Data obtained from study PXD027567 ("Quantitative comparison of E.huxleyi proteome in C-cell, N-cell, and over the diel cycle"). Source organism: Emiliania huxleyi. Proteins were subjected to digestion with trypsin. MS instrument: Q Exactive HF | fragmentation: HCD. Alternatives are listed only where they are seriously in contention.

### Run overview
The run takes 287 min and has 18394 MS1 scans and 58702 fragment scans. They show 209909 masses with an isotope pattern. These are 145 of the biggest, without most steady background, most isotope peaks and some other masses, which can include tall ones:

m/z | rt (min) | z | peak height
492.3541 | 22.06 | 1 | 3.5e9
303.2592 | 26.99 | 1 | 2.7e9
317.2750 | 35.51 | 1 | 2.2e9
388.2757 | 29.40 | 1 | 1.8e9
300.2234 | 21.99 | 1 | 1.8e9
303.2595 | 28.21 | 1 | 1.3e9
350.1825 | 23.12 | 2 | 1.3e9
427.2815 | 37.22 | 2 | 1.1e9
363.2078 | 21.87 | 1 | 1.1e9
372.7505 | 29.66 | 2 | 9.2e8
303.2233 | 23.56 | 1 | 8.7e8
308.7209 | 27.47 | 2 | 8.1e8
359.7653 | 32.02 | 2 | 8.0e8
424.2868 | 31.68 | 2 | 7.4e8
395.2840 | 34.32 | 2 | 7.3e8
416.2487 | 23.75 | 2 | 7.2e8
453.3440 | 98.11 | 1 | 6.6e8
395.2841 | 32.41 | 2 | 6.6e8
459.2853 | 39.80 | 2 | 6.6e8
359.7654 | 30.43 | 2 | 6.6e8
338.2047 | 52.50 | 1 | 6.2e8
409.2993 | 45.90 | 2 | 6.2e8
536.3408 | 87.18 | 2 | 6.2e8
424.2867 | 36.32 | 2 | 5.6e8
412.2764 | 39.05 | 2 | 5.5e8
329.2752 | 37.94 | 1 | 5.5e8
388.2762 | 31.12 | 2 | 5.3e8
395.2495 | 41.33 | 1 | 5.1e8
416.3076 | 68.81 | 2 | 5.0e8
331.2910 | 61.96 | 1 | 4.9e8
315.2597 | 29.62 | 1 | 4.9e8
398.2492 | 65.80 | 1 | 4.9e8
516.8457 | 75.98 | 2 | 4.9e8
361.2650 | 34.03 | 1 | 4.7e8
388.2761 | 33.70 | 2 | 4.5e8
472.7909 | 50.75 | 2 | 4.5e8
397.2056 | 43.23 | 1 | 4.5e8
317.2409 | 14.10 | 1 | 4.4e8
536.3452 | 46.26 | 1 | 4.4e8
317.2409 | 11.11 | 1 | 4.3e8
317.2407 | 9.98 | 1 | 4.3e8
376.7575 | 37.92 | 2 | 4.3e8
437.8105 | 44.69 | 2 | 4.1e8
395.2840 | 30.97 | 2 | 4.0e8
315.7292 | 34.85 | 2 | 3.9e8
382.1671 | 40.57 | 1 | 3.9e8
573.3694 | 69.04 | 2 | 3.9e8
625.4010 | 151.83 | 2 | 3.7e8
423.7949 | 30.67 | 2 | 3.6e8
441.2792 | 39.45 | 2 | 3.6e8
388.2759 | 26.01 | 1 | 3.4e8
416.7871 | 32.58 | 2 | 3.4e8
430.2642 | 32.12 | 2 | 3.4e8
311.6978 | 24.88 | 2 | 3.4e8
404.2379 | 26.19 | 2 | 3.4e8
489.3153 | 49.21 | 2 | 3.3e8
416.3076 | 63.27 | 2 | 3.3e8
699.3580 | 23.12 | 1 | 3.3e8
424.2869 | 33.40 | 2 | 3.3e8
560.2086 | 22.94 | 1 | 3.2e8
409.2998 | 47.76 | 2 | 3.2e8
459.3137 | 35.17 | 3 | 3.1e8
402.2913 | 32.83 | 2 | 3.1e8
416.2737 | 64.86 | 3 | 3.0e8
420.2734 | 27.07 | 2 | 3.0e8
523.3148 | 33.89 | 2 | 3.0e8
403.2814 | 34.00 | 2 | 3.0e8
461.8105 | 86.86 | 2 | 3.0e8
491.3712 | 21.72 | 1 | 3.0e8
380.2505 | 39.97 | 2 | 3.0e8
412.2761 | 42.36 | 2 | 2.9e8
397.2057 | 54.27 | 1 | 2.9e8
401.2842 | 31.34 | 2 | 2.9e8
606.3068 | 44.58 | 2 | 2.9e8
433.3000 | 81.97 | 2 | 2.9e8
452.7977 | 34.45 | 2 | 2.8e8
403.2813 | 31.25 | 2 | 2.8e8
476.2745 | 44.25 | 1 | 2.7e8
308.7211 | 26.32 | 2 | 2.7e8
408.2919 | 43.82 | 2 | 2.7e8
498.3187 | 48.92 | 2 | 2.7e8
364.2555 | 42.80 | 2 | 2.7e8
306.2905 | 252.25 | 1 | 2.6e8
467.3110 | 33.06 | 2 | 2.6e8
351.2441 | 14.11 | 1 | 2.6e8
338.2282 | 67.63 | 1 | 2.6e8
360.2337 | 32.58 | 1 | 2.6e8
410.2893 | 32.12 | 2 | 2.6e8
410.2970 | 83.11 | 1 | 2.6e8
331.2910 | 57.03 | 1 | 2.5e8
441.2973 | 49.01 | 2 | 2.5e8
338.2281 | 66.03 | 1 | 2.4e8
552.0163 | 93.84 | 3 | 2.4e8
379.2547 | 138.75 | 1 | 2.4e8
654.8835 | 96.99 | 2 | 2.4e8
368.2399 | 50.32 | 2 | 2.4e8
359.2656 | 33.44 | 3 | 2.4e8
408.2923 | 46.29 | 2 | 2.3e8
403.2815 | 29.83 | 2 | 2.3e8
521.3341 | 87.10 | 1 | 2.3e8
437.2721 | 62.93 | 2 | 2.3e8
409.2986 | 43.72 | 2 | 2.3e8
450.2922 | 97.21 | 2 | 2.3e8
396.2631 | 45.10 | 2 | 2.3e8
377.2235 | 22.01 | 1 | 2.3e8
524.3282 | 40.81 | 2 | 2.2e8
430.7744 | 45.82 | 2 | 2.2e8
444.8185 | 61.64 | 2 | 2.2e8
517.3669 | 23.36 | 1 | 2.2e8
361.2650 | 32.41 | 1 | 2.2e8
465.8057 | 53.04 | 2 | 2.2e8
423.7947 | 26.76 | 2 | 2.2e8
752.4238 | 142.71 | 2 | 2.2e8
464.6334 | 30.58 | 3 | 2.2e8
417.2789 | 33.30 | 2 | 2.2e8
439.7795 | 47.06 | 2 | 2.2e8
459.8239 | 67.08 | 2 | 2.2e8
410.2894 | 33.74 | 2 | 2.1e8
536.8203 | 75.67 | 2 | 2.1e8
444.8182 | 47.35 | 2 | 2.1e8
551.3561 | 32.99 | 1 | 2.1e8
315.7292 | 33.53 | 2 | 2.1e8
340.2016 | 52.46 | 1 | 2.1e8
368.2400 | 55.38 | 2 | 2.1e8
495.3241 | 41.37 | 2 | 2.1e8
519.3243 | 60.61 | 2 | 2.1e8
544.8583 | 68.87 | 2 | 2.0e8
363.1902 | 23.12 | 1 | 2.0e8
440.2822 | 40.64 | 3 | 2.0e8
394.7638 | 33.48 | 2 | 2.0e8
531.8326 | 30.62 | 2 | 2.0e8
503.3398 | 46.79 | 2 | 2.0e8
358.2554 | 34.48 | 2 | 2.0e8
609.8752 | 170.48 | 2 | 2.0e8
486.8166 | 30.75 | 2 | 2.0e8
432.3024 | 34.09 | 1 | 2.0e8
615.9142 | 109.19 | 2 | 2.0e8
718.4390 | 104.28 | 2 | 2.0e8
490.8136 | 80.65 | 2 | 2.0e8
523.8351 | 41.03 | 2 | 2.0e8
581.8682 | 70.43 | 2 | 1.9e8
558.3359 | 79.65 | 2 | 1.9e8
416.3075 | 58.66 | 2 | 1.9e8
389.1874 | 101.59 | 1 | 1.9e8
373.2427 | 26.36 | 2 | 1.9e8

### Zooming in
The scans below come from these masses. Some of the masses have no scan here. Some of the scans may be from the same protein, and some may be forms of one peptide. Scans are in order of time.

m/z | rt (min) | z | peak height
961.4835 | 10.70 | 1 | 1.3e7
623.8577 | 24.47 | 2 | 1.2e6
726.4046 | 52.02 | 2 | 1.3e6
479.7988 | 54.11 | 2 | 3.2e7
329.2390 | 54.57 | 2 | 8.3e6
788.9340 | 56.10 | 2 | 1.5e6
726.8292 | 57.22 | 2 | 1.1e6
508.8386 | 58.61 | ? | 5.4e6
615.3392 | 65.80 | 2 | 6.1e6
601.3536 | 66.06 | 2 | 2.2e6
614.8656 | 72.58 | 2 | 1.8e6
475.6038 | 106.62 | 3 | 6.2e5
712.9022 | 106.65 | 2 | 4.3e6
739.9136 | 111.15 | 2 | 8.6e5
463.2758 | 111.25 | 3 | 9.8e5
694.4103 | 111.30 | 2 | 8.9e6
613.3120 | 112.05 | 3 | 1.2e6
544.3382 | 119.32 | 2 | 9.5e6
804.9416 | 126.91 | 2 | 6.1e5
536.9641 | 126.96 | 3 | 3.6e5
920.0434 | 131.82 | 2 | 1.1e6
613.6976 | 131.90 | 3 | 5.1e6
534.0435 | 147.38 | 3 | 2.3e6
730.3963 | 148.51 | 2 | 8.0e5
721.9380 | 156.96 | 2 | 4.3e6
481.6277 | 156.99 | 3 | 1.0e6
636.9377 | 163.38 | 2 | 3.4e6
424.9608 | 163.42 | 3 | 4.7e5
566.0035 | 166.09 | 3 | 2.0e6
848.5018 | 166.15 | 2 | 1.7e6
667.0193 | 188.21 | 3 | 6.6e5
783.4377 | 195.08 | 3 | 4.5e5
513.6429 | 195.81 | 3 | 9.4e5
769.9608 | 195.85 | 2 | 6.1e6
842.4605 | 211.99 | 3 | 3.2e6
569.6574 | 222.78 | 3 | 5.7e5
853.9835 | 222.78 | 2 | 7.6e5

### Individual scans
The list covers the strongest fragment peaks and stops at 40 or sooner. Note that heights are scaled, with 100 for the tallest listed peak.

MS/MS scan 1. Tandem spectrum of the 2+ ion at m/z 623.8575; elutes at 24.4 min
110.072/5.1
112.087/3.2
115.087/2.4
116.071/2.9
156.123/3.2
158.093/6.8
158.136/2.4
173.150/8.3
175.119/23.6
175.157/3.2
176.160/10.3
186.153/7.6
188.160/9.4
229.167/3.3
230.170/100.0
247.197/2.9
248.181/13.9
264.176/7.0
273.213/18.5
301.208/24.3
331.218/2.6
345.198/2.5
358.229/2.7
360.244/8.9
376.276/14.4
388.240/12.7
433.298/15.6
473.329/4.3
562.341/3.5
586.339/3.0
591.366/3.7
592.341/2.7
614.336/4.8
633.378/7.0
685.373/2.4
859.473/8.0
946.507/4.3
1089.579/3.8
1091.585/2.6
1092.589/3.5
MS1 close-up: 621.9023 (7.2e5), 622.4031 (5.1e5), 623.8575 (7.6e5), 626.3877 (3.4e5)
Candidates, best first:
#1 (+229.16)-ASPEAEGK(+229.16) | 99%
Assigned peaks:
y1 376.276
y2 433.298
y3 562.341
y4 633.378
y6 859.473
y7 946.507
b1 301.208
b2 388.240
b4 614.336
b5 685.373
a1 273.213
a2 360.244
a4 586.339
tag ion 230.170

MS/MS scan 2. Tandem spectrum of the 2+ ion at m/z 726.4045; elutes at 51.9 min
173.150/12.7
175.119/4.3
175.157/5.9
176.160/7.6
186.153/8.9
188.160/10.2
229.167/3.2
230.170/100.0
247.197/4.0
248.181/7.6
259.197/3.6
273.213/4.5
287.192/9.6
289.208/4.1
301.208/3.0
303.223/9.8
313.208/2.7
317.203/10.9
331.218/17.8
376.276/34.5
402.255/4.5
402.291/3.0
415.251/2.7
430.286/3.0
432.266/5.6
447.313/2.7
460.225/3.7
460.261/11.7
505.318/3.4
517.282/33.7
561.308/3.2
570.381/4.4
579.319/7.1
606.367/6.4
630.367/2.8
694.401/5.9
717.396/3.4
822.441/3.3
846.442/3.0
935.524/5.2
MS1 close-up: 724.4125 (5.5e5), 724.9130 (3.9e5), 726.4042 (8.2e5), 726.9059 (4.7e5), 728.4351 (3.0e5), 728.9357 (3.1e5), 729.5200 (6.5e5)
Candidates, best first:
#1 (+229.16)-TADISETEK(+229.16) | 99%
Assigned peaks:
y1 376.276
y2 505.318
y3 606.367
y5 822.441
y6 935.524
b1 331.218
b2 402.255
b3 517.282
b4 630.367
b5 717.396
b6 846.442
a1 303.223
tag ion 230.170

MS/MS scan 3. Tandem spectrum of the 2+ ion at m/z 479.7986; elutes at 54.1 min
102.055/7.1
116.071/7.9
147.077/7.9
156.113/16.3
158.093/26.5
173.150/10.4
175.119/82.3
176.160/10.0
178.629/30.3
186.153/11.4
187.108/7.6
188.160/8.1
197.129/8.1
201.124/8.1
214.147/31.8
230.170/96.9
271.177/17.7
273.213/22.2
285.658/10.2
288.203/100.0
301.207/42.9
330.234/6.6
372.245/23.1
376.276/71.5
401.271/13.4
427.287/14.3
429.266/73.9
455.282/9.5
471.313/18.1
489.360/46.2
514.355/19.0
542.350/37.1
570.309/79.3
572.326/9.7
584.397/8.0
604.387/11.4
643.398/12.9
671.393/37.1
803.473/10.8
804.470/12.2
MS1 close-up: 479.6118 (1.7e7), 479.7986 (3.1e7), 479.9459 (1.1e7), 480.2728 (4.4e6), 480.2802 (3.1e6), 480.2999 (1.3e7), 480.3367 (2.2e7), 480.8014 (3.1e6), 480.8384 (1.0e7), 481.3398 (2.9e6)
Candidates, best first:
#1 (+229.16)-AAAVEIR | 70%
Assigned peaks:
y1 175.119
y2 288.203
b1 301.207
b2 372.245
b4 542.350
b5 671.393
y1-NH3 158.093
y2-NH3 271.177
a1 273.213
a4 514.355
a5 643.398
imm E 102.055
tag ion 230.170

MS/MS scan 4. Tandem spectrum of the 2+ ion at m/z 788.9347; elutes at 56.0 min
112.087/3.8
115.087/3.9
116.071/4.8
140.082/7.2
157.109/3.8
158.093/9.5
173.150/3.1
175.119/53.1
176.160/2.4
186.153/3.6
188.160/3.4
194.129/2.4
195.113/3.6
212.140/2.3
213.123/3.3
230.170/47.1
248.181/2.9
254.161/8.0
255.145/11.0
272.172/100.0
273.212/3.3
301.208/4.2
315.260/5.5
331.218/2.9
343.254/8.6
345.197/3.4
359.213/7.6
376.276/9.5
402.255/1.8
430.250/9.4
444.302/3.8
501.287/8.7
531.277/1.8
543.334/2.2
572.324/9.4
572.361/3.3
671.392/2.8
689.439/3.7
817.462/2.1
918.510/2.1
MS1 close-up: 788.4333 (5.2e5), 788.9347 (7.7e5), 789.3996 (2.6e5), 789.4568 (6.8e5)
Candidates, best first:
#1 (+229.16)-LTQSGTTVTADPR with an M+1 precursor | 99%
Assigned peaks:
y1 175.119
y2 272.172
b1 343.254
b2 444.302
b3 572.361
b6 817.462
b7 918.510
y1-H2O 157.109
y1-NH3 158.093
y2-H2O 254.161
y2-NH3 255.145
a1 315.260
imm R-NH3 112.087
tag ion 230.170

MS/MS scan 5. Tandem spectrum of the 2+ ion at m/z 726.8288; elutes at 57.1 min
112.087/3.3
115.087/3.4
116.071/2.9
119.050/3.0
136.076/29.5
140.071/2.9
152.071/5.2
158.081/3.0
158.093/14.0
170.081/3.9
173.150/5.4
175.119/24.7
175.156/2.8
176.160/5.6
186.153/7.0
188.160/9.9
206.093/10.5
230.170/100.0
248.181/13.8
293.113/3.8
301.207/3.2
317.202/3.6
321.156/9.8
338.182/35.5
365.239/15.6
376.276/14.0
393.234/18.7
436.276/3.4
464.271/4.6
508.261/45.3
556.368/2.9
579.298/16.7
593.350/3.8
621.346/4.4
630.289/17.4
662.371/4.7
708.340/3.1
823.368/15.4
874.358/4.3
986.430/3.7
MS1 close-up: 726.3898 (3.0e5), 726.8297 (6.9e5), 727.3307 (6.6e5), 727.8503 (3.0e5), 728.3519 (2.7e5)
Candidates, best first:
#1 (+229.16)-YADEDYEYR | 99%
Assigned peaks:
y1 175.119
y2 338.182
y4 630.289
y6 874.358
b1 393.234
b2 464.271
b3 579.298
b4 708.340
b5 823.368
b6 986.430
y1-NH3 158.093
y2-NH3 321.156
a1 365.239
a2 436.276
internal YE 293.113
imm R-NH3 112.087
imm Y 136.076
tag ion 230.170

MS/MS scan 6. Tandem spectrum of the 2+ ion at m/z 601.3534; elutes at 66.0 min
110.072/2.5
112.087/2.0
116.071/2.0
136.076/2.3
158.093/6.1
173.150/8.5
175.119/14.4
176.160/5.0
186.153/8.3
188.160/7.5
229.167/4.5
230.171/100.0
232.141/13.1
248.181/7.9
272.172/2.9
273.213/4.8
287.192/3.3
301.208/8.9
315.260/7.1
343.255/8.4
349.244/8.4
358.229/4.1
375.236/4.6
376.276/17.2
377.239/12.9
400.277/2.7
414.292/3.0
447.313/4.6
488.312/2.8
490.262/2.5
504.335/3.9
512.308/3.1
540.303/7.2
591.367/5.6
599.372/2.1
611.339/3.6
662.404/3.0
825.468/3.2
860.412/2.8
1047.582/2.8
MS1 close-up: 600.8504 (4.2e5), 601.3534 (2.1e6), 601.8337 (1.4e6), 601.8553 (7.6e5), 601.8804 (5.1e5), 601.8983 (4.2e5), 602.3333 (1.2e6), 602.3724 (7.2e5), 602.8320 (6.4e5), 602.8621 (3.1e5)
Candidates, best first:
#1 (+229.16)-FYASGAK(+229.16) | 99%
Assigned peaks:
y1 376.276
y2 447.313
y3 504.335
y4 591.367
y5 662.404
y6 825.468
b1 377.239
b2 540.303
b3 611.339
a1 349.244
a2 512.308
imm Y 136.076
tag ion 230.171

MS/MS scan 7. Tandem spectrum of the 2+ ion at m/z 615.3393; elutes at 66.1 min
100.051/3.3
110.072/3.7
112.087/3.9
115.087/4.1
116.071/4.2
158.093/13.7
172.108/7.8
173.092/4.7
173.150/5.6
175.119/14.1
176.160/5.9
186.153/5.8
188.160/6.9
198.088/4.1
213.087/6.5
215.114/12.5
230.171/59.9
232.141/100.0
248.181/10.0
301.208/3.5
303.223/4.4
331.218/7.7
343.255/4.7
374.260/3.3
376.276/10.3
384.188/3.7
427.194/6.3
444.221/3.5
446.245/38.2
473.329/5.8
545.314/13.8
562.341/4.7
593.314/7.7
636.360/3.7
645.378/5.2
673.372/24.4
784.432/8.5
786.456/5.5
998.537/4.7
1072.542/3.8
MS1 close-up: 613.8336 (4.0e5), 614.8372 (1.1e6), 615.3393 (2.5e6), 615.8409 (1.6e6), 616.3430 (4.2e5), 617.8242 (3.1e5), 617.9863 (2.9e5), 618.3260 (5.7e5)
Candidates, best first:
#1 (+229.16)-TDVQLPDGR | 99%
Assigned peaks:
y1 175.119
y2 232.141
y4 444.221
y7 784.432
b1 331.218
b2 446.245
b3 545.314
b4 673.372
b5 786.456
b7 998.537
y1-NH3 158.093
y2-NH3 215.114
y4-NH3 427.194
a1 303.223
a4 645.378
internal PD 213.087
imm R-NH3 112.087
tag ion 230.171

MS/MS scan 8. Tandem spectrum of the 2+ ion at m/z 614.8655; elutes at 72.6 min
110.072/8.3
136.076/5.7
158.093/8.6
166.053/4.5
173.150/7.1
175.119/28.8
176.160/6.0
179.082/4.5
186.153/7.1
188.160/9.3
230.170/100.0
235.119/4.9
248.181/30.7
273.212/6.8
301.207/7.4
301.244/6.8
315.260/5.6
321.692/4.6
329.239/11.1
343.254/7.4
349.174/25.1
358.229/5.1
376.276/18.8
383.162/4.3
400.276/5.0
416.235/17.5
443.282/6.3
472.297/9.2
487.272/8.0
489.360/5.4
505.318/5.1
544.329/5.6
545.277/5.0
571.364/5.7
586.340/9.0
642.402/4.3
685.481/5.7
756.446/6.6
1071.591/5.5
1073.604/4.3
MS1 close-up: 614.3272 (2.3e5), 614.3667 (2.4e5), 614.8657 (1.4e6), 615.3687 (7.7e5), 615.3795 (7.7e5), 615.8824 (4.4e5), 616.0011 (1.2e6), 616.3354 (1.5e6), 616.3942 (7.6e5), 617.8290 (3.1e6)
Candidates, best first:
#1 (+229.16)-IEVANVAQR | 85%
Assigned peaks:
y1 175.119
b1 343.254
b2 472.297
b3 571.364
b4 642.402
b5 756.446
y1-NH3 158.093
a1 315.260
tag ion 230.170

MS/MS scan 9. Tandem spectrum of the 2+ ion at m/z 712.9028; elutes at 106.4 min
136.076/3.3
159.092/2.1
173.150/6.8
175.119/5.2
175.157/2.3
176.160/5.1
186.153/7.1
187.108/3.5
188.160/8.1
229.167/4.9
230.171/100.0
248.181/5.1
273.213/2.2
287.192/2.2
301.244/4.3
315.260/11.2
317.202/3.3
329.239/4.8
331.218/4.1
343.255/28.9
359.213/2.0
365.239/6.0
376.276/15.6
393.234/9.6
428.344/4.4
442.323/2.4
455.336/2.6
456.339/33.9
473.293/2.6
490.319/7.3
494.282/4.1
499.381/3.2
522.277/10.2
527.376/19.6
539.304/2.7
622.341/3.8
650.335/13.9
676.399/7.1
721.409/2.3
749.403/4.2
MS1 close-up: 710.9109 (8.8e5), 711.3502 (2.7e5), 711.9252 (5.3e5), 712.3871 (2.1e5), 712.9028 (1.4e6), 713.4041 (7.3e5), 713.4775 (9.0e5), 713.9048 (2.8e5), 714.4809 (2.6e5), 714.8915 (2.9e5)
Candidates, best first:
#1 (+229.16)-YEQVWNK(+229.16) | 99%
Assigned peaks:
y1 376.276
y2 490.319
y3 676.399
b1 393.234
b2 522.277
b3 650.335
b4 749.403
y2-NH3 473.293
a1 365.239
a2 494.282
a3 622.341
a4 721.409
imm Y 136.076
imm W 159.092
tag ion 230.171

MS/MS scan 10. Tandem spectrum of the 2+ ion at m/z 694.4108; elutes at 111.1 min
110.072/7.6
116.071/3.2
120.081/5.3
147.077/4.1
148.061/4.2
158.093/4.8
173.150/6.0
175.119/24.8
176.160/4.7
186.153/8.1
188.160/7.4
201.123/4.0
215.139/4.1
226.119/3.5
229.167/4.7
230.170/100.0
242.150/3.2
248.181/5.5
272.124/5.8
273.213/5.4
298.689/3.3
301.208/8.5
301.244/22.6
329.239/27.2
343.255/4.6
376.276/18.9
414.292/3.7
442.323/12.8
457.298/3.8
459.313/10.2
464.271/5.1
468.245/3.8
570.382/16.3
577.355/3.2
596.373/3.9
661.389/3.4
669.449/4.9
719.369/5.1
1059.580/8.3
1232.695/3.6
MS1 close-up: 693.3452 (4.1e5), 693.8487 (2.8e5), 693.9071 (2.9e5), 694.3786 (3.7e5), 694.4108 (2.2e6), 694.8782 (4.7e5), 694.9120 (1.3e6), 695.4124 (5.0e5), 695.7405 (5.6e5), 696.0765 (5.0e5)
Candidates, best first:
#1 (+229.16)-VLQVGSASLER | 99%
Assigned peaks:
y1 175.119
y7 719.369
y10 1059.580
b1 329.239
b2 442.323
b3 570.382
b4 669.449
y1-NH3 158.093
a1 301.244
tag ion 230.170

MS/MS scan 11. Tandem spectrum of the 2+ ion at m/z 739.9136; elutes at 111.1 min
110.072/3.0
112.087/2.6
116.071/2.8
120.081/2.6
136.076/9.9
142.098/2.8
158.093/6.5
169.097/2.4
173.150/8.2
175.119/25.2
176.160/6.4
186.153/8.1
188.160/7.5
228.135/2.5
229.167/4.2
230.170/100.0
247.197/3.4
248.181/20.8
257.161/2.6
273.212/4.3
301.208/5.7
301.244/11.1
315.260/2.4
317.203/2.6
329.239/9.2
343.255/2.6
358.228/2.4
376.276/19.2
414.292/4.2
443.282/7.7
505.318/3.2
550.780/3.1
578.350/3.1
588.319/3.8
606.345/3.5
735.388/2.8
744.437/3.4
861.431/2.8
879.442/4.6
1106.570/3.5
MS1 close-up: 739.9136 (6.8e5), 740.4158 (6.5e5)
Candidates, best first:
#1 (+229.16)-VNYEGSLNVVR | 99%
Assigned peaks:
y1 175.119
y7 744.437
b1 329.239
b2 443.282
b3 606.345
b4 735.388
b6 879.442
b8 1106.570
y1-NH3 158.093
y2-NH3 257.161
b6-H2O 861.431
a1 301.244
a3 578.350
imm R-NH3 112.087
imm Y 136.076
tag ion 230.170

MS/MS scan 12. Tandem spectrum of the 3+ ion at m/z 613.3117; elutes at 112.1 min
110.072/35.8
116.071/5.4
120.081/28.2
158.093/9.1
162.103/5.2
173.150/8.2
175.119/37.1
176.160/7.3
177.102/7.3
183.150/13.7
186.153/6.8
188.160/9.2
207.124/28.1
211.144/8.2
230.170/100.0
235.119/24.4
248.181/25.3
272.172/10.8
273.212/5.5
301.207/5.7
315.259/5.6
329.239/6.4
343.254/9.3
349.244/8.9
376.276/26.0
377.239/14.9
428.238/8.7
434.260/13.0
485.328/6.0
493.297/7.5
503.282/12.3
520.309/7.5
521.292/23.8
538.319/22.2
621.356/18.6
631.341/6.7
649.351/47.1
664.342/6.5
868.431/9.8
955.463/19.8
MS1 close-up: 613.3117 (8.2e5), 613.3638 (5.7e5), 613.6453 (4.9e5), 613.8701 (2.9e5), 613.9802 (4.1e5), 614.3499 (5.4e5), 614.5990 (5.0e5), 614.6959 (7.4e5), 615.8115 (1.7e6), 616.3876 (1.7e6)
Candidates, best first:
#1 (+229.16)-FGSQPHSGFGVGFER | 99%
Assigned peaks:
y1 175.119
y6 664.342
y8 868.431
y9 955.463
b1 377.239
b2 434.260
b3 521.292
b4 649.351
y1-NH3 158.093
b3-H2O 503.282
b4-H2O 631.341
a1 349.244
a3 493.297
a4 621.356
internal PH-CO 207.124
internal PH 235.119
imm H 110.072
imm F 120.081
tag ion 230.170

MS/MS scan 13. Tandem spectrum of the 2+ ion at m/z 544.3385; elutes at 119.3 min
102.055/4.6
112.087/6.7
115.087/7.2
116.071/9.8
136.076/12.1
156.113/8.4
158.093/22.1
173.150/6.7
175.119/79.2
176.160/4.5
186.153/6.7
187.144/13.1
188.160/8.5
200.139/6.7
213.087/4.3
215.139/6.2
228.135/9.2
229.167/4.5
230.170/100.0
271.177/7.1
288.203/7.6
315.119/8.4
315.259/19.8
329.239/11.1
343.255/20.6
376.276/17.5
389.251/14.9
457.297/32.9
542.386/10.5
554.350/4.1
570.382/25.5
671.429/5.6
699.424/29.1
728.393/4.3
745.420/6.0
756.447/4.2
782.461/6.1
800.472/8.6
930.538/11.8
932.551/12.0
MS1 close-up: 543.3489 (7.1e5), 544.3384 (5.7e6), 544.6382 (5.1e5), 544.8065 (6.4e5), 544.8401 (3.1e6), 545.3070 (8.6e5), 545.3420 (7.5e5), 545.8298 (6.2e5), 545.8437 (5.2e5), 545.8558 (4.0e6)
Candidates, best first:
#1 (+229.16)-INLETLR | 90%
Assigned peaks:
y1 175.119
y2 288.203
y3 389.251
y6 745.420
b1 343.255
b2 457.297
b3 570.382
b4 699.424
b5 800.472
y1-NH3 158.093
y2-NH3 271.177
y6-NH3 728.393
b5-H2O 782.461
a1 315.259
a3 542.386
a4 671.429
internal TL-CO 187.144
internal NL-CO 200.139
internal TL 215.139
internal NL 228.135
imm E 102.055
imm R-NH3 112.087
tag ion 230.170

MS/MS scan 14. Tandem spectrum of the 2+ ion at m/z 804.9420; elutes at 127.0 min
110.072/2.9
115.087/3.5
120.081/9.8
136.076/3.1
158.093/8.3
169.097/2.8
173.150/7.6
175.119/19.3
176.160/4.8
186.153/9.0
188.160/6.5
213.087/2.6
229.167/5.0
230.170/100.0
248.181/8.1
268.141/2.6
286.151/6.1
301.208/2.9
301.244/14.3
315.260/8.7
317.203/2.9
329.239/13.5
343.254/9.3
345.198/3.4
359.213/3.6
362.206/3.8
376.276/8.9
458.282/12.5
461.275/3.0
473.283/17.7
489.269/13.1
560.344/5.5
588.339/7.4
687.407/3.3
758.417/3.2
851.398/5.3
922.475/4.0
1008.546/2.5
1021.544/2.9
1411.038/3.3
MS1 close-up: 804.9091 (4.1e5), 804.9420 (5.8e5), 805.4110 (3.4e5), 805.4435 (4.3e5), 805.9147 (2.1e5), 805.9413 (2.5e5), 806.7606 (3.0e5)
Candidates, best first:
#1 (+229.16)-VC(+57.02)VVTGGTGFVGAR | 90%
Assigned peaks:
y1 175.119
y10 922.475
y11 1021.544
b1 329.239
b2 489.269
b3 588.339
b4 687.407
y1-NH3 158.093
y3-NH3 286.151
a1 301.244
a2 461.275
a3 560.344
imm F 120.081
tag ion 230.170

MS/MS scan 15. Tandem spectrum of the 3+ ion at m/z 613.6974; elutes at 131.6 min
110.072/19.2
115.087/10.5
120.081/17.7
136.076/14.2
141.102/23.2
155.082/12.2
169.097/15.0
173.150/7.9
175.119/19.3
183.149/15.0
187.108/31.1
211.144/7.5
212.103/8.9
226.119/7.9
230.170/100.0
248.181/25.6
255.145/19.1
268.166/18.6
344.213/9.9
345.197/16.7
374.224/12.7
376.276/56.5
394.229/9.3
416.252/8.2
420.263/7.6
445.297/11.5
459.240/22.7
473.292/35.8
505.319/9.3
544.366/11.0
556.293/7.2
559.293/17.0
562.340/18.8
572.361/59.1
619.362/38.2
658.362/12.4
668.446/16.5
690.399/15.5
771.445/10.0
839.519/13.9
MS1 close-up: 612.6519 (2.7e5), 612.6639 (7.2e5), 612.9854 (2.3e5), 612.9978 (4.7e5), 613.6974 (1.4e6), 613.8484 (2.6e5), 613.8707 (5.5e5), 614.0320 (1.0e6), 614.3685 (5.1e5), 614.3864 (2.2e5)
Candidates, best first:
#1 (+229.16)-GSVVPLGVGGPAGGEK(+229.16) | 99%
Assigned peaks:
y1 376.276
y2 505.319
y3 562.340
y4 619.362
y5 690.399
y6++ 394.229
b2 374.224
b3 473.292
b4 572.361
b7 839.519
a3 445.297
a4 544.366
internal GGP 212.103
internal GPA 226.119
internal PLG 268.166
tag ion 230.170

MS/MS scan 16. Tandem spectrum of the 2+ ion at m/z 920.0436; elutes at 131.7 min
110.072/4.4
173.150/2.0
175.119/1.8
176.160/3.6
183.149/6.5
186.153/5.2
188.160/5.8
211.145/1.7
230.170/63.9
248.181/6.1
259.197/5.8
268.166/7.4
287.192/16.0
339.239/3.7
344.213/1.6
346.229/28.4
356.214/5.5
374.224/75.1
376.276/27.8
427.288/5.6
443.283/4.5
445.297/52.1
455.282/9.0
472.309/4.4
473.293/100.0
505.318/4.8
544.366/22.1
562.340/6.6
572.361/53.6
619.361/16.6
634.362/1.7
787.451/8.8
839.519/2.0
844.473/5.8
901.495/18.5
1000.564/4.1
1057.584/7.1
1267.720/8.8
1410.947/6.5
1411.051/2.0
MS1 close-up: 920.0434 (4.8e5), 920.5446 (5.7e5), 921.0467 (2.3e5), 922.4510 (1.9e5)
The same neutral mass as scan 15, at another charge and at about the same time. Shared peaks include that scan's b2, b3, b4, b7, y1, y2, y3 and y4.
Candidates, best first:
#1 (+229.16)-GSVVPLGVGGPAGGEK(+229.16) | 99%
Assigned peaks:
y1 376.276
y2 505.318
y3 562.340
y4 619.361
y6 787.451
y7 844.473
y8 901.495
y9 1000.564
y10 1057.584
y12 1267.720
y12++ 634.362
b1 287.192
b2 374.224
b3 473.293
b4 572.361
b7 839.519
b2-H2O 356.214
b3-H2O 455.282
a1 259.197
a2 346.229
a3 445.297
a4 544.366
internal PL-CO 183.149
internal PL 211.145
internal PLG 268.166
tag ion 230.170

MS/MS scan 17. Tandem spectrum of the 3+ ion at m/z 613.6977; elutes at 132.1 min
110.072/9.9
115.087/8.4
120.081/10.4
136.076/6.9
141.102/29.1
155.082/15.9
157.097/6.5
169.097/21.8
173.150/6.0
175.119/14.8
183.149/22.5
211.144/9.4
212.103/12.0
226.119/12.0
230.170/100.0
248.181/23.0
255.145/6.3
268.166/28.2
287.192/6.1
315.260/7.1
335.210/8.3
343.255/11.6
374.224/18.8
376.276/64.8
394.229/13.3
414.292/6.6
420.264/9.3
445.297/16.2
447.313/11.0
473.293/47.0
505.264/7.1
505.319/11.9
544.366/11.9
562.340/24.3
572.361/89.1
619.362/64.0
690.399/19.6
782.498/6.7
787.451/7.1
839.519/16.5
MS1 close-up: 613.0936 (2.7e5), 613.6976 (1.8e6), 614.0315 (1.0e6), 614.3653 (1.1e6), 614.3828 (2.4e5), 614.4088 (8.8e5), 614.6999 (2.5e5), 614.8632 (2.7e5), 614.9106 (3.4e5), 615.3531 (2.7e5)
Same precursor as scan 15. The peaks in common include scan 15's b4, b7, y1, y2, y3, y4, y5 and y6++.
Candidates, best first:
#1 (+229.16)-GSVVPLGVGGPAGGEK(+229.16) | 99%
Assigned peaks:
y1 376.276
y2 505.319
y3 562.340
y4 619.362
y5 690.399
y6 787.451
y6++ 394.229
b1 287.192
b2 374.224
b3 473.293
b4 572.361
b6 782.498
b7 839.519
a3 445.297
a4 544.366
internal PA-CO 141.102
internal GP 155.082
internal GV 157.097
internal PA 169.097
internal PL-CO 183.149
internal PL 211.144
internal GGP 212.103
internal GPA 226.119
internal PLG 268.166
tag ion 230.170

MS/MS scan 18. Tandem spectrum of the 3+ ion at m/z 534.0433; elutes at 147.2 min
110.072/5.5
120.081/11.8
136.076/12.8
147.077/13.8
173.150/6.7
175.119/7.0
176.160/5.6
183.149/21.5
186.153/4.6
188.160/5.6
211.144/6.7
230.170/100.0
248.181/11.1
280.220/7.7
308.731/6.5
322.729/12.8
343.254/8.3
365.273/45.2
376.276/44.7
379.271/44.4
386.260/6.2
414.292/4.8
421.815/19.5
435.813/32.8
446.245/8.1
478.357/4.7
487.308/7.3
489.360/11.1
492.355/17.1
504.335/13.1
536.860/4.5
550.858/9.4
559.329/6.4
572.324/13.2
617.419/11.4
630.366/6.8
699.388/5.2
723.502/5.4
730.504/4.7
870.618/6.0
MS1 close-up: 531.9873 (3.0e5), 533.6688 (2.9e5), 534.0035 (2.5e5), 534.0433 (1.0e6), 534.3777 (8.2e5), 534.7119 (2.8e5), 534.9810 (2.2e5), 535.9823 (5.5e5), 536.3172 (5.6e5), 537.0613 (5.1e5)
Candidates, best first:
#1 (+229.16)-K(+229.16)GLLLLQK(+229.16) | 99%
Assigned peaks:
y1 376.276
y2 504.335
y3 617.419
y4 730.504
b2++ 322.729
b3++ 379.271
b4 870.618
b4++ 435.813
b5++ 492.355
y2-NH3 487.308
tag ion 230.170

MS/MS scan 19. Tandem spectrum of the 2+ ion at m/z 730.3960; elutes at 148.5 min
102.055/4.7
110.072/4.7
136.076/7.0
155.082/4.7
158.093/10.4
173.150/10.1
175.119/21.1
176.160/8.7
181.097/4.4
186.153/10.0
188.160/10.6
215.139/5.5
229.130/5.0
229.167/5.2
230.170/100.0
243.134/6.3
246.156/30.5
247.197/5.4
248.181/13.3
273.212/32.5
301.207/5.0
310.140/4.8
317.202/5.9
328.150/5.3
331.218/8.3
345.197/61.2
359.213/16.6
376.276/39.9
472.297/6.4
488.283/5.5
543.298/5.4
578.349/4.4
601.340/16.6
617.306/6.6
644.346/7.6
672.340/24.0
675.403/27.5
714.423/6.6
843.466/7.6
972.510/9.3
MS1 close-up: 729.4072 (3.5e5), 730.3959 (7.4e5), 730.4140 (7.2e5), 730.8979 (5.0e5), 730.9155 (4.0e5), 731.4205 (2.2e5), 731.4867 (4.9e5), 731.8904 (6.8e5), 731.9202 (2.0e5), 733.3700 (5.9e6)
Candidates, best first:
#1 (+229.16)-ELELEELEAR | 98%
Assigned peaks:
y1 175.119
y2 246.156
y4 488.283
b1 359.213
b2 472.297
b3 601.340
b4 714.423
b5 843.466
b6 972.510
y1-NH3 158.093
y2-NH3 229.130
a1 331.218
imm E 102.055
tag ion 230.170

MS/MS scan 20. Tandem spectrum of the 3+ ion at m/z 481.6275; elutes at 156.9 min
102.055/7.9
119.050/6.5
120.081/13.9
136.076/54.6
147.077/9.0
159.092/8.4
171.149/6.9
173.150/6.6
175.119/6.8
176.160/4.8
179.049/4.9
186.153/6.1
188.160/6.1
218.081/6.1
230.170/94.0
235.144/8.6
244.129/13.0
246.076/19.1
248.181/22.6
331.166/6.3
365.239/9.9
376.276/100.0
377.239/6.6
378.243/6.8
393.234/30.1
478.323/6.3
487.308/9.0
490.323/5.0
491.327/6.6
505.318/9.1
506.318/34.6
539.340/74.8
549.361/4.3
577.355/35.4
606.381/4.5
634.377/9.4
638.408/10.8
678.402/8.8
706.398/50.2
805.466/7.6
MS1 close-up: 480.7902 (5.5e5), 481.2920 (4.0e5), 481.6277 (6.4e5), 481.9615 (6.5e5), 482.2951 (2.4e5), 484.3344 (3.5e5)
Candidates, best first:
#1 (+229.16)-YLAEVVYK(+229.16) | 99%
Assigned peaks:
y1 376.276
y2 539.340
y3 638.408
b1 393.234
b2 506.318
b3 577.355
b4 706.398
b5 805.466
a1 365.239
a2 478.323
a3 549.361
a4 678.402
imm E 102.055
imm Y 136.076
tag ion 230.170

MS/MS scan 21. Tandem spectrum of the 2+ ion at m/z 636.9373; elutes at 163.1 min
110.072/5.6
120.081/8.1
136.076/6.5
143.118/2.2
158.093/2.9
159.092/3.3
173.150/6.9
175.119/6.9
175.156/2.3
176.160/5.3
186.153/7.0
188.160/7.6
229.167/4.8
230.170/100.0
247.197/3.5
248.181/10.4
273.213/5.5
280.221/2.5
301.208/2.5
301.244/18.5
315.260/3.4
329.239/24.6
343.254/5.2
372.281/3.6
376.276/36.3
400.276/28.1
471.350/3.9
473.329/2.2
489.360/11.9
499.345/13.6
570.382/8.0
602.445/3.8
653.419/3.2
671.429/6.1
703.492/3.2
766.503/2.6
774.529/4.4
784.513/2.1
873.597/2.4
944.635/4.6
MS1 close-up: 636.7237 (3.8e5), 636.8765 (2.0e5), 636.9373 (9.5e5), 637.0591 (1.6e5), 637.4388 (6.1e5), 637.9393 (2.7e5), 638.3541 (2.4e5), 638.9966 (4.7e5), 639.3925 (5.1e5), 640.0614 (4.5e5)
Candidates, best first:
#1 (+229.16)-VAVATLLK(+229.16) | 99%
Assigned peaks:
y1 376.276
y2 489.360
y3 602.445
y4 703.492
y5 774.529
y6 873.597
y7 944.635
b1 329.239
b2 400.276
b3 499.345
b4 570.382
b5 671.429
b6 784.513
b5-H2O 653.419
b6-H2O 766.503
a1 301.244
a2 372.281
a3 471.350
tag ion 230.170

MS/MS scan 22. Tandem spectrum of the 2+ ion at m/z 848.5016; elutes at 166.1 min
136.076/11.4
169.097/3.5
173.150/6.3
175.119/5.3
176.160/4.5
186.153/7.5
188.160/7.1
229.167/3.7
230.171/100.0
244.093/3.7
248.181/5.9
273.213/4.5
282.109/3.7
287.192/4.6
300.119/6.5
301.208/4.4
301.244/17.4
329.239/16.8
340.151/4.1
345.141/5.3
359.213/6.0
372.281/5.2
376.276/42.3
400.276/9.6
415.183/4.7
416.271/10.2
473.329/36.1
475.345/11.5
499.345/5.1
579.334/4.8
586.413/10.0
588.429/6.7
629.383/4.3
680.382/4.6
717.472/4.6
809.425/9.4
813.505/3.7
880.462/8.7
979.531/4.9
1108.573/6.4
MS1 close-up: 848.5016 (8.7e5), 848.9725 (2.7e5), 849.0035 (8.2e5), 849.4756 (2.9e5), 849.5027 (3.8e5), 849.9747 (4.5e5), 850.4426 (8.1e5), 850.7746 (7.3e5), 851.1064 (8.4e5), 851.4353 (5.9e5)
Candidates, best first:
#1 (+229.16)-VSYTEAVEIVK(+229.16) | 99%
Assigned peaks:
y1 376.276
y2 475.345
y3 588.429
y4 717.472
b1 329.239
b2 416.271
b3 579.334
b4 680.382
b5 809.425
b6 880.462
b7 979.531
b8 1108.573
a1 301.244
imm Y 136.076
tag ion 230.171

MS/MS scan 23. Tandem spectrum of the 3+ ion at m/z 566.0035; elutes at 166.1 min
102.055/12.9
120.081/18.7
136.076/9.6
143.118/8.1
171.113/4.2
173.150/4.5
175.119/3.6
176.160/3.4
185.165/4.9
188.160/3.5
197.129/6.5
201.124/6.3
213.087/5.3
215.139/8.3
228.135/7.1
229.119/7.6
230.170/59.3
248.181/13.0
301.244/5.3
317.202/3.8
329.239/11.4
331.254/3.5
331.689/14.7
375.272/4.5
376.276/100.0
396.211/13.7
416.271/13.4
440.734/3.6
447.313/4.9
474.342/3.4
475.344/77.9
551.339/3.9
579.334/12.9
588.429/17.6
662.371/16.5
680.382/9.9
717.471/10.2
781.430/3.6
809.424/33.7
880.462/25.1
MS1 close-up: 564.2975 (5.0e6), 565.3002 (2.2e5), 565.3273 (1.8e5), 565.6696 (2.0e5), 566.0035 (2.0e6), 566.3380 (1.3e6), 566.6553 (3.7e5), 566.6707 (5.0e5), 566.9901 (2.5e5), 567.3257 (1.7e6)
Same neutral mass as scan 22, in a different charge state and at about the same time. Recurring here: scan 22's b3, b4, b5, b6, y1, y2, y3 and y4.
Candidates, best first:
#1 (+229.16)-VSYTEAVEIVK(+229.16) | 99%
Assigned peaks:
y1 376.276
y2 475.344
y3 588.429
y4 717.471
b1 329.239
b2 416.271
b3 579.334
b4 680.382
b5 809.424
b6 880.462
b4-H2O 662.371
a1 301.244
a3 551.339
a5 781.430
internal AV-CO 143.118
internal AV 171.113
internal VE-CO 201.124
internal VE 229.119
imm E 102.055
imm Y 136.076
tag ion 230.170

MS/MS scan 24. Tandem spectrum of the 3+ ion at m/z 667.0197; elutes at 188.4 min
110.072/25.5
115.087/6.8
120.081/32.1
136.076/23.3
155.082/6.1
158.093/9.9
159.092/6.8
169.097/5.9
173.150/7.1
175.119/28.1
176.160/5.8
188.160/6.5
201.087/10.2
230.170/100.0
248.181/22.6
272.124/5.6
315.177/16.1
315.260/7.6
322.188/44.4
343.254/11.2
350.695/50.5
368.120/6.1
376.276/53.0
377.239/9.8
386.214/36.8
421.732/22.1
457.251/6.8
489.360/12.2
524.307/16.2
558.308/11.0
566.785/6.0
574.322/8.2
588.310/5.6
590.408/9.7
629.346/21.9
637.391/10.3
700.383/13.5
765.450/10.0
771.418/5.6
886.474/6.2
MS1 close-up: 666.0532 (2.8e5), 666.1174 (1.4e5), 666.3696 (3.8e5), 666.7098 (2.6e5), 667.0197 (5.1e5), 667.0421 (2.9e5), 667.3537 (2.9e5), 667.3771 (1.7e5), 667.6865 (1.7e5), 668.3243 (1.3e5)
Candidates, best first:
#1 (+229.16)-DAAAAAAAAEAGAAVAEAAAR | 90%
Assigned peaks:
y1 175.119
y6 588.310
y10 886.474
b4 558.308
b5 629.346
b6 700.383
b7 771.418
y1-NH3 158.093
tag ion 230.170

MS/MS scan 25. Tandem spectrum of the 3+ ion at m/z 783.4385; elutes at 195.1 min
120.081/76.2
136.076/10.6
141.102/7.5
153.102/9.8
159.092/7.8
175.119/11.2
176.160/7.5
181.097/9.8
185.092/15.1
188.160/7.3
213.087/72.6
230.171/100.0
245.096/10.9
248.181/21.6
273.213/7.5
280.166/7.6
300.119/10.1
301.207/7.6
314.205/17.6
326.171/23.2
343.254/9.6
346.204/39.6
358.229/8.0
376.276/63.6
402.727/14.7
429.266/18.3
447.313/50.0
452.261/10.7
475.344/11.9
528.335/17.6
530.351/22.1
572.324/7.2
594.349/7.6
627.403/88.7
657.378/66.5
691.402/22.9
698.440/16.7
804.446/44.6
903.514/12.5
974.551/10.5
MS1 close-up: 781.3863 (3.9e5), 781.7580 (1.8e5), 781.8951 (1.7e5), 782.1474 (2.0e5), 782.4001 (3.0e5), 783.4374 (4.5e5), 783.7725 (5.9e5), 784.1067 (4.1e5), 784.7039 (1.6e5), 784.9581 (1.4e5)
Candidates, best first:
#1 (+229.16)-AGAVEFVASSPDLLAPM(+15.99)AK(+229.16) | 99%
Assigned peaks:
y1 376.276
y2 447.313
y3 594.349
y4 691.402
y4++ 346.204
b1 301.207
b2 358.229
b3 429.266
b4 528.335
b5 657.378
b6 804.446
b7 903.514
b8 974.551
y3-CH4SO 530.351
y4-CH4SO 627.403
y4-CH4SO++ 314.205
y5-CH4SO 698.440
a1 273.213
internal SP 185.092
internal PD 213.087
internal PM(+15.99) 245.096
internal SPD 300.119
internal PDL 326.171
imm F 120.081
tag ion 230.171

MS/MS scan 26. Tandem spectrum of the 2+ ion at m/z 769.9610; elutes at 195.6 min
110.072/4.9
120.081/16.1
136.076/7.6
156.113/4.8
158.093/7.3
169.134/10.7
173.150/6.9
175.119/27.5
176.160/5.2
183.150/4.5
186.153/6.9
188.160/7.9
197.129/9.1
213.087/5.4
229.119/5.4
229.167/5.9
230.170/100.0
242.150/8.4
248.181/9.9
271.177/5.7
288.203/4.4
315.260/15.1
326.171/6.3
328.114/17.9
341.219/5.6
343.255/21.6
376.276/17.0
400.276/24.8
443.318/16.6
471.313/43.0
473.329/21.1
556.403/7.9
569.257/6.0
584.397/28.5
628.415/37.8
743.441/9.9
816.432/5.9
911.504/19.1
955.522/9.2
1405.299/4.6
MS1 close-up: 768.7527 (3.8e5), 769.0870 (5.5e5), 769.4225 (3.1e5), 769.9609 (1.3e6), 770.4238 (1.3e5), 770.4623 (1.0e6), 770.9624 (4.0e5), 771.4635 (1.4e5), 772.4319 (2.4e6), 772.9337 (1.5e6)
Candidates, best first:
#1 (+229.16)-LGALPDDLQVLR | 99%
Assigned peaks:
y1 175.119
y2 288.203
y5 628.415
y6 743.441
y8 955.522
b1 343.255
b2 400.276
b3 471.313
b4 584.397
b7 911.504
y1-NH3 158.093
y2-NH3 271.177
a1 315.260
a3 443.318
a4 556.403
internal PD 213.087
internal DL 229.119
internal LQ 242.150
internal LPD 326.171
internal PDD 328.114
internal LQV 341.219
internal PDDLQ 569.257
tag ion 230.170

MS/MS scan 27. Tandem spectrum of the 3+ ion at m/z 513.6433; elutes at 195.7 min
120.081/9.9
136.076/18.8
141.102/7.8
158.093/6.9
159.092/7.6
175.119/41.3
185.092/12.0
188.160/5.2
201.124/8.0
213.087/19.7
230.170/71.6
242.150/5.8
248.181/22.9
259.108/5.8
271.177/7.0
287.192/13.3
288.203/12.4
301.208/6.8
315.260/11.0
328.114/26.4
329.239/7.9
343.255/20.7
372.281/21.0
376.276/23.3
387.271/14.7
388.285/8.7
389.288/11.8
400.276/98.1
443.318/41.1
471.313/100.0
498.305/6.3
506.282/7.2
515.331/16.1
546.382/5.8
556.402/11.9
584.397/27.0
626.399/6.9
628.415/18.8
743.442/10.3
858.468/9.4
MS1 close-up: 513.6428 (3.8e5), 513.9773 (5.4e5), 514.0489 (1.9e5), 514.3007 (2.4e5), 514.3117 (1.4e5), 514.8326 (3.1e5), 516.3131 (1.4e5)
The same neutral mass as scan 26, at another charge and at about the same time. Recurring here: that scan's b1, b2, b3, b4, y1, y2, y5 and y6.
Candidates, best first:
#1 (+229.16)-LGALPDDLQVLR | 99%
Assigned peaks:
y1 175.119
y2 288.203
y3 387.271
y4 515.331
y5 628.415
y6 743.442
y7 858.468
b1 343.255
b2 400.276
b3 471.313
b4 584.397
y1-NH3 158.093
y2-NH3 271.177
y4-NH3 498.305
a1 315.260
a2 372.281
a3 443.318
a4 556.402
internal PD-CO 185.092
internal PD 213.087
internal LQ 242.150
internal PDD 328.114
tag ion 230.170

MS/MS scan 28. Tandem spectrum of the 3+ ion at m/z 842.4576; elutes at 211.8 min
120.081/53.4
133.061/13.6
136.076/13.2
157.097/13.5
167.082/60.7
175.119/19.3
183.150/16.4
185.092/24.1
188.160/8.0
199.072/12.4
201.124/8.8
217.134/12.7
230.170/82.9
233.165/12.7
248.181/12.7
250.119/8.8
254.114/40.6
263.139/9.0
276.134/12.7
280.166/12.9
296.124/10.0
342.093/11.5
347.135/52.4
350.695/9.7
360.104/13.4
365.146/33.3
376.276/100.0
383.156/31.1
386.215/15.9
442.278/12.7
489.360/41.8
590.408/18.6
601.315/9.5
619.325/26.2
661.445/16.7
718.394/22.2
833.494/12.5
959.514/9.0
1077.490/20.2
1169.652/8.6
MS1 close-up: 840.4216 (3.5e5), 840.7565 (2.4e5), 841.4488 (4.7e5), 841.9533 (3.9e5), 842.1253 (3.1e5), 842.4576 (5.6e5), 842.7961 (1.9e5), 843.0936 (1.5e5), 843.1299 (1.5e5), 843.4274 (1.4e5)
Candidates, best first:
#1 (+229.16)-SSNTVEDDLIIFQGDATLK(+229.16) with an M+1 precursor | 90%
Assigned peaks:
y1 376.276
y2 489.360
y3 590.408
y4 661.445
y6 833.494
b4 619.325
b5 718.394
b8 1077.490
b4-H2O 601.315
internal EDD-H2O 342.093
internal EDD 360.104
imm F 120.081
tag ion 230.170

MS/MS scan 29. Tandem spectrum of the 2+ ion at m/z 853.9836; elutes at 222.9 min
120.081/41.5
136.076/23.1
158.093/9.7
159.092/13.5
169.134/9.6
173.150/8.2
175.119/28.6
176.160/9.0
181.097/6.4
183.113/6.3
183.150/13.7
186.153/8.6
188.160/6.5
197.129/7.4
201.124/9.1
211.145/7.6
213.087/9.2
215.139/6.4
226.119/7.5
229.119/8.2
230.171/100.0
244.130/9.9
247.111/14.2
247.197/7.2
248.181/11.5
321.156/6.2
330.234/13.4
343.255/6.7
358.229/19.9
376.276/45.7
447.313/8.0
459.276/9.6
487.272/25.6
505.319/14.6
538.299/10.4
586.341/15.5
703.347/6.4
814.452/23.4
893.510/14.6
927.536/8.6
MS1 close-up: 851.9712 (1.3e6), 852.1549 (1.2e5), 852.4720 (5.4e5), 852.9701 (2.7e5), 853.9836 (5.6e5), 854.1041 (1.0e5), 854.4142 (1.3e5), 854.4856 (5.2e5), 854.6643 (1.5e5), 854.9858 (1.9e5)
Candidates, best first:
#1 (+229.16)-QEVIDIIETVYR | 90%
Assigned peaks:
y1 175.119
y4 538.299
y7 893.510
b1 358.229
b2 487.272
b3 586.341
b5 814.452
b6 927.536
y1-NH3 158.093
y2-NH3 321.156
a1 330.234
a2 459.276
imm Y 136.076
tag ion 230.171

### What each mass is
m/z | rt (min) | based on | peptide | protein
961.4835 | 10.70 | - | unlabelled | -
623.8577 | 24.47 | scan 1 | (+229.16)-ASPEAEGK(+229.16) | asparagine--tRNA ligase (A0A7S3SSR0)
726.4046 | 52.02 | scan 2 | (+229.16)-TADISETEK(+229.16) | Methyltransferase domain-containing protein (R1EDZ7)
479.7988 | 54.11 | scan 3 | (+229.16)-AAAVEIR (uncertain) | -
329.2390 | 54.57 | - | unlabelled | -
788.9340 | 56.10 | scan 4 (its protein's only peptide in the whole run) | (+229.16)-LTQSGTTVTADPR with an M+1 precursor | Uncharacterized protein (R1FV97) (rests on one peptide)
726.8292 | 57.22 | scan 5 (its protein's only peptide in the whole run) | (+229.16)-YADEDYEYR | Cyclin-dependent kinases regulatory subunit (R1DUR5) (rests on one peptide)
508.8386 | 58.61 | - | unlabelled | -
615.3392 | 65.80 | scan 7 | (+229.16)-TDVQLPDGR | FAS1 domain-containing protein (A0A7S3WK27)
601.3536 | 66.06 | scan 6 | (+229.16)-FYASGAK(+229.16) | Methyltransferase domain-containing protein (R1EDZ7)
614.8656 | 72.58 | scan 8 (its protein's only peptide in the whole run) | (+229.16)-IEVANVAQR | Uncharacterized protein (A0A7S3RL83) (rests on one peptide)
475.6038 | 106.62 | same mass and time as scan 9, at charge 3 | (+229.16)-YEQVWNK(+229.16) | FAS1 domain-containing protein (A0A7S3WK27)
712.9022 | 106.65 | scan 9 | (+229.16)-YEQVWNK(+229.16) | FAS1 domain-containing protein (A0A7S3WK27)
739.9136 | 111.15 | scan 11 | (+229.16)-VNYEGSLNVVR | 3-beta hydroxysteroid dehydrogenase/isomerase domain-containing protein (R1DAY9)
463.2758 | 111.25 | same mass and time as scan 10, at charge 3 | (+229.16)-VLQVGSASLER | FAS1 domain-containing protein (A0A7S3WK27)
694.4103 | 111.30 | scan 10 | (+229.16)-VLQVGSASLER | FAS1 domain-containing protein (A0A7S3WK27)
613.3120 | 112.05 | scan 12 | (+229.16)-FGSQPHSGFGVGFER | asparagine--tRNA ligase (A0A7S3SSR0)
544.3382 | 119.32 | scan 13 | (+229.16)-INLETLR | asparagine--tRNA ligase (A0A7S3SSR0)
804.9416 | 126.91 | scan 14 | (+229.16)-VC(+57.02)VVTGGTGFVGAR | 3-beta hydroxysteroid dehydrogenase/isomerase domain-containing protein (R1DAY9)
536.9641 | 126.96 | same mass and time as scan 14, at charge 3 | (+229.16)-VC(+57.02)VVTGGTGFVGAR | 3-beta hydroxysteroid dehydrogenase/isomerase domain-containing protein (R1DAY9)
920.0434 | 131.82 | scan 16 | (+229.16)-GSVVPLGVGGPAGGEK(+229.16) | FAS1 domain-containing protein (A0A7S3WK27)
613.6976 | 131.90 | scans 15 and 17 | (+229.16)-GSVVPLGVGGPAGGEK(+229.16) | FAS1 domain-containing protein (A0A7S3WK27)
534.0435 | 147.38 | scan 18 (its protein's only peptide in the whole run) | (+229.16)-K(+229.16)GLLLLQK(+229.16) | Uncharacterized protein (R1FV97) (rests on one peptide)
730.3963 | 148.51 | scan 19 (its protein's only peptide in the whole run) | (+229.16)-ELELEELEAR | Uncharacterized protein (A0A7S3S6U4) (rests on one peptide)
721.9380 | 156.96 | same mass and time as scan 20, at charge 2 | (+229.16)-YLAEVVYK(+229.16) | asparagine--tRNA ligase (A0A7S3SSR0)
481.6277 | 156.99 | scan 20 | (+229.16)-YLAEVVYK(+229.16) | asparagine--tRNA ligase (A0A7S3SSR0)
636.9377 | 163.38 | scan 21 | (+229.16)-VAVATLLK(+229.16) | asparagine--tRNA ligase (A0A7S3SSR0)
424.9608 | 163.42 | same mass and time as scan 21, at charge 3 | (+229.16)-VAVATLLK(+229.16) | asparagine--tRNA ligase (A0A7S3SSR0)
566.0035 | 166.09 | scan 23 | (+229.16)-VSYTEAVEIVK(+229.16) | asparagine--tRNA ligase (A0A7S3SSR0)
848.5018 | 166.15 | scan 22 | (+229.16)-VSYTEAVEIVK(+229.16) | asparagine--tRNA ligase (A0A7S3SSR0)
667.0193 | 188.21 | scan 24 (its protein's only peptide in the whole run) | (+229.16)-DAAAAAAAAEAGAAVAEAAAR | Uncharacterized protein (A0A7S3TXM6) (rests on one peptide)
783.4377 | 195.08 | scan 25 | (+229.16)-AGAVEFVASSPDLLAPM(+15.99)AK(+229.16) | Methyltransferase domain-containing protein (R1EDZ7)
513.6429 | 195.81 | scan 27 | (+229.16)-LGALPDDLQVLR | FAS1 domain-containing protein (A0A7S3WK27)
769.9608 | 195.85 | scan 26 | (+229.16)-LGALPDDLQVLR | FAS1 domain-containing protein (A0A7S3WK27)
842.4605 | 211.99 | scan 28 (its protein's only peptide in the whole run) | (+229.16)-SSNTVEDDLIIFQGDATLK(+229.16) with an M+1 precursor | Uncharacterized protein (R1FV97) (rests on one peptide)
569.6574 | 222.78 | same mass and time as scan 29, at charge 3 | (+229.16)-QEVIDIIETVYR | Thioredoxin-like protein 4A (R1EA38)
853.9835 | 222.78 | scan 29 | (+229.16)-QEVIDIIETVYR | Thioredoxin-like protein 4A (R1EA38)

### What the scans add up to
- Scans 1, 12, 13, 20, 21, 22 and 23: 6 peptides of asparagine--tRNA ligase (EHUX00137_LOCUS26161, A0A7S3SSR0). These scans cover residues 19-34, 132-138, 339-349, 377-384 and 459-473 of its 499 residues.
- Scans 2, 6 and 25: 3 peptides of Methyltransferase domain-containing protein (EMIHUDRAFT_458810, R1EDZ7). These scans cover residues 84-92, 95-101 and 153-171 of its 296 residues.
- Scans 4, 18 and 28: 3 peptides of Uncharacterized protein (EMIHUDRAFT_200144, R1FV97). These scans cover residues 25-45 and 59-77 of its 233 residues.
- Scans 7, 9, 10, 15, 16, 17, 26 and 27: 5 peptides of FAS1 domain-containing protein (EHUX00137_LOCUS24814, A0A7S3WK27). These scans cover residues 120-131, 173-192, 213-219 and 259-274 of its 362 residues.
- Scans 11 and 14: 2 peptides of 3-beta hydroxysteroid dehydrogenase/isomerase domain-containing protein (EMIHUDRAFT_253304, R1DAY9). These scans cover residues 26-39 and 110-120 of its 182 residues.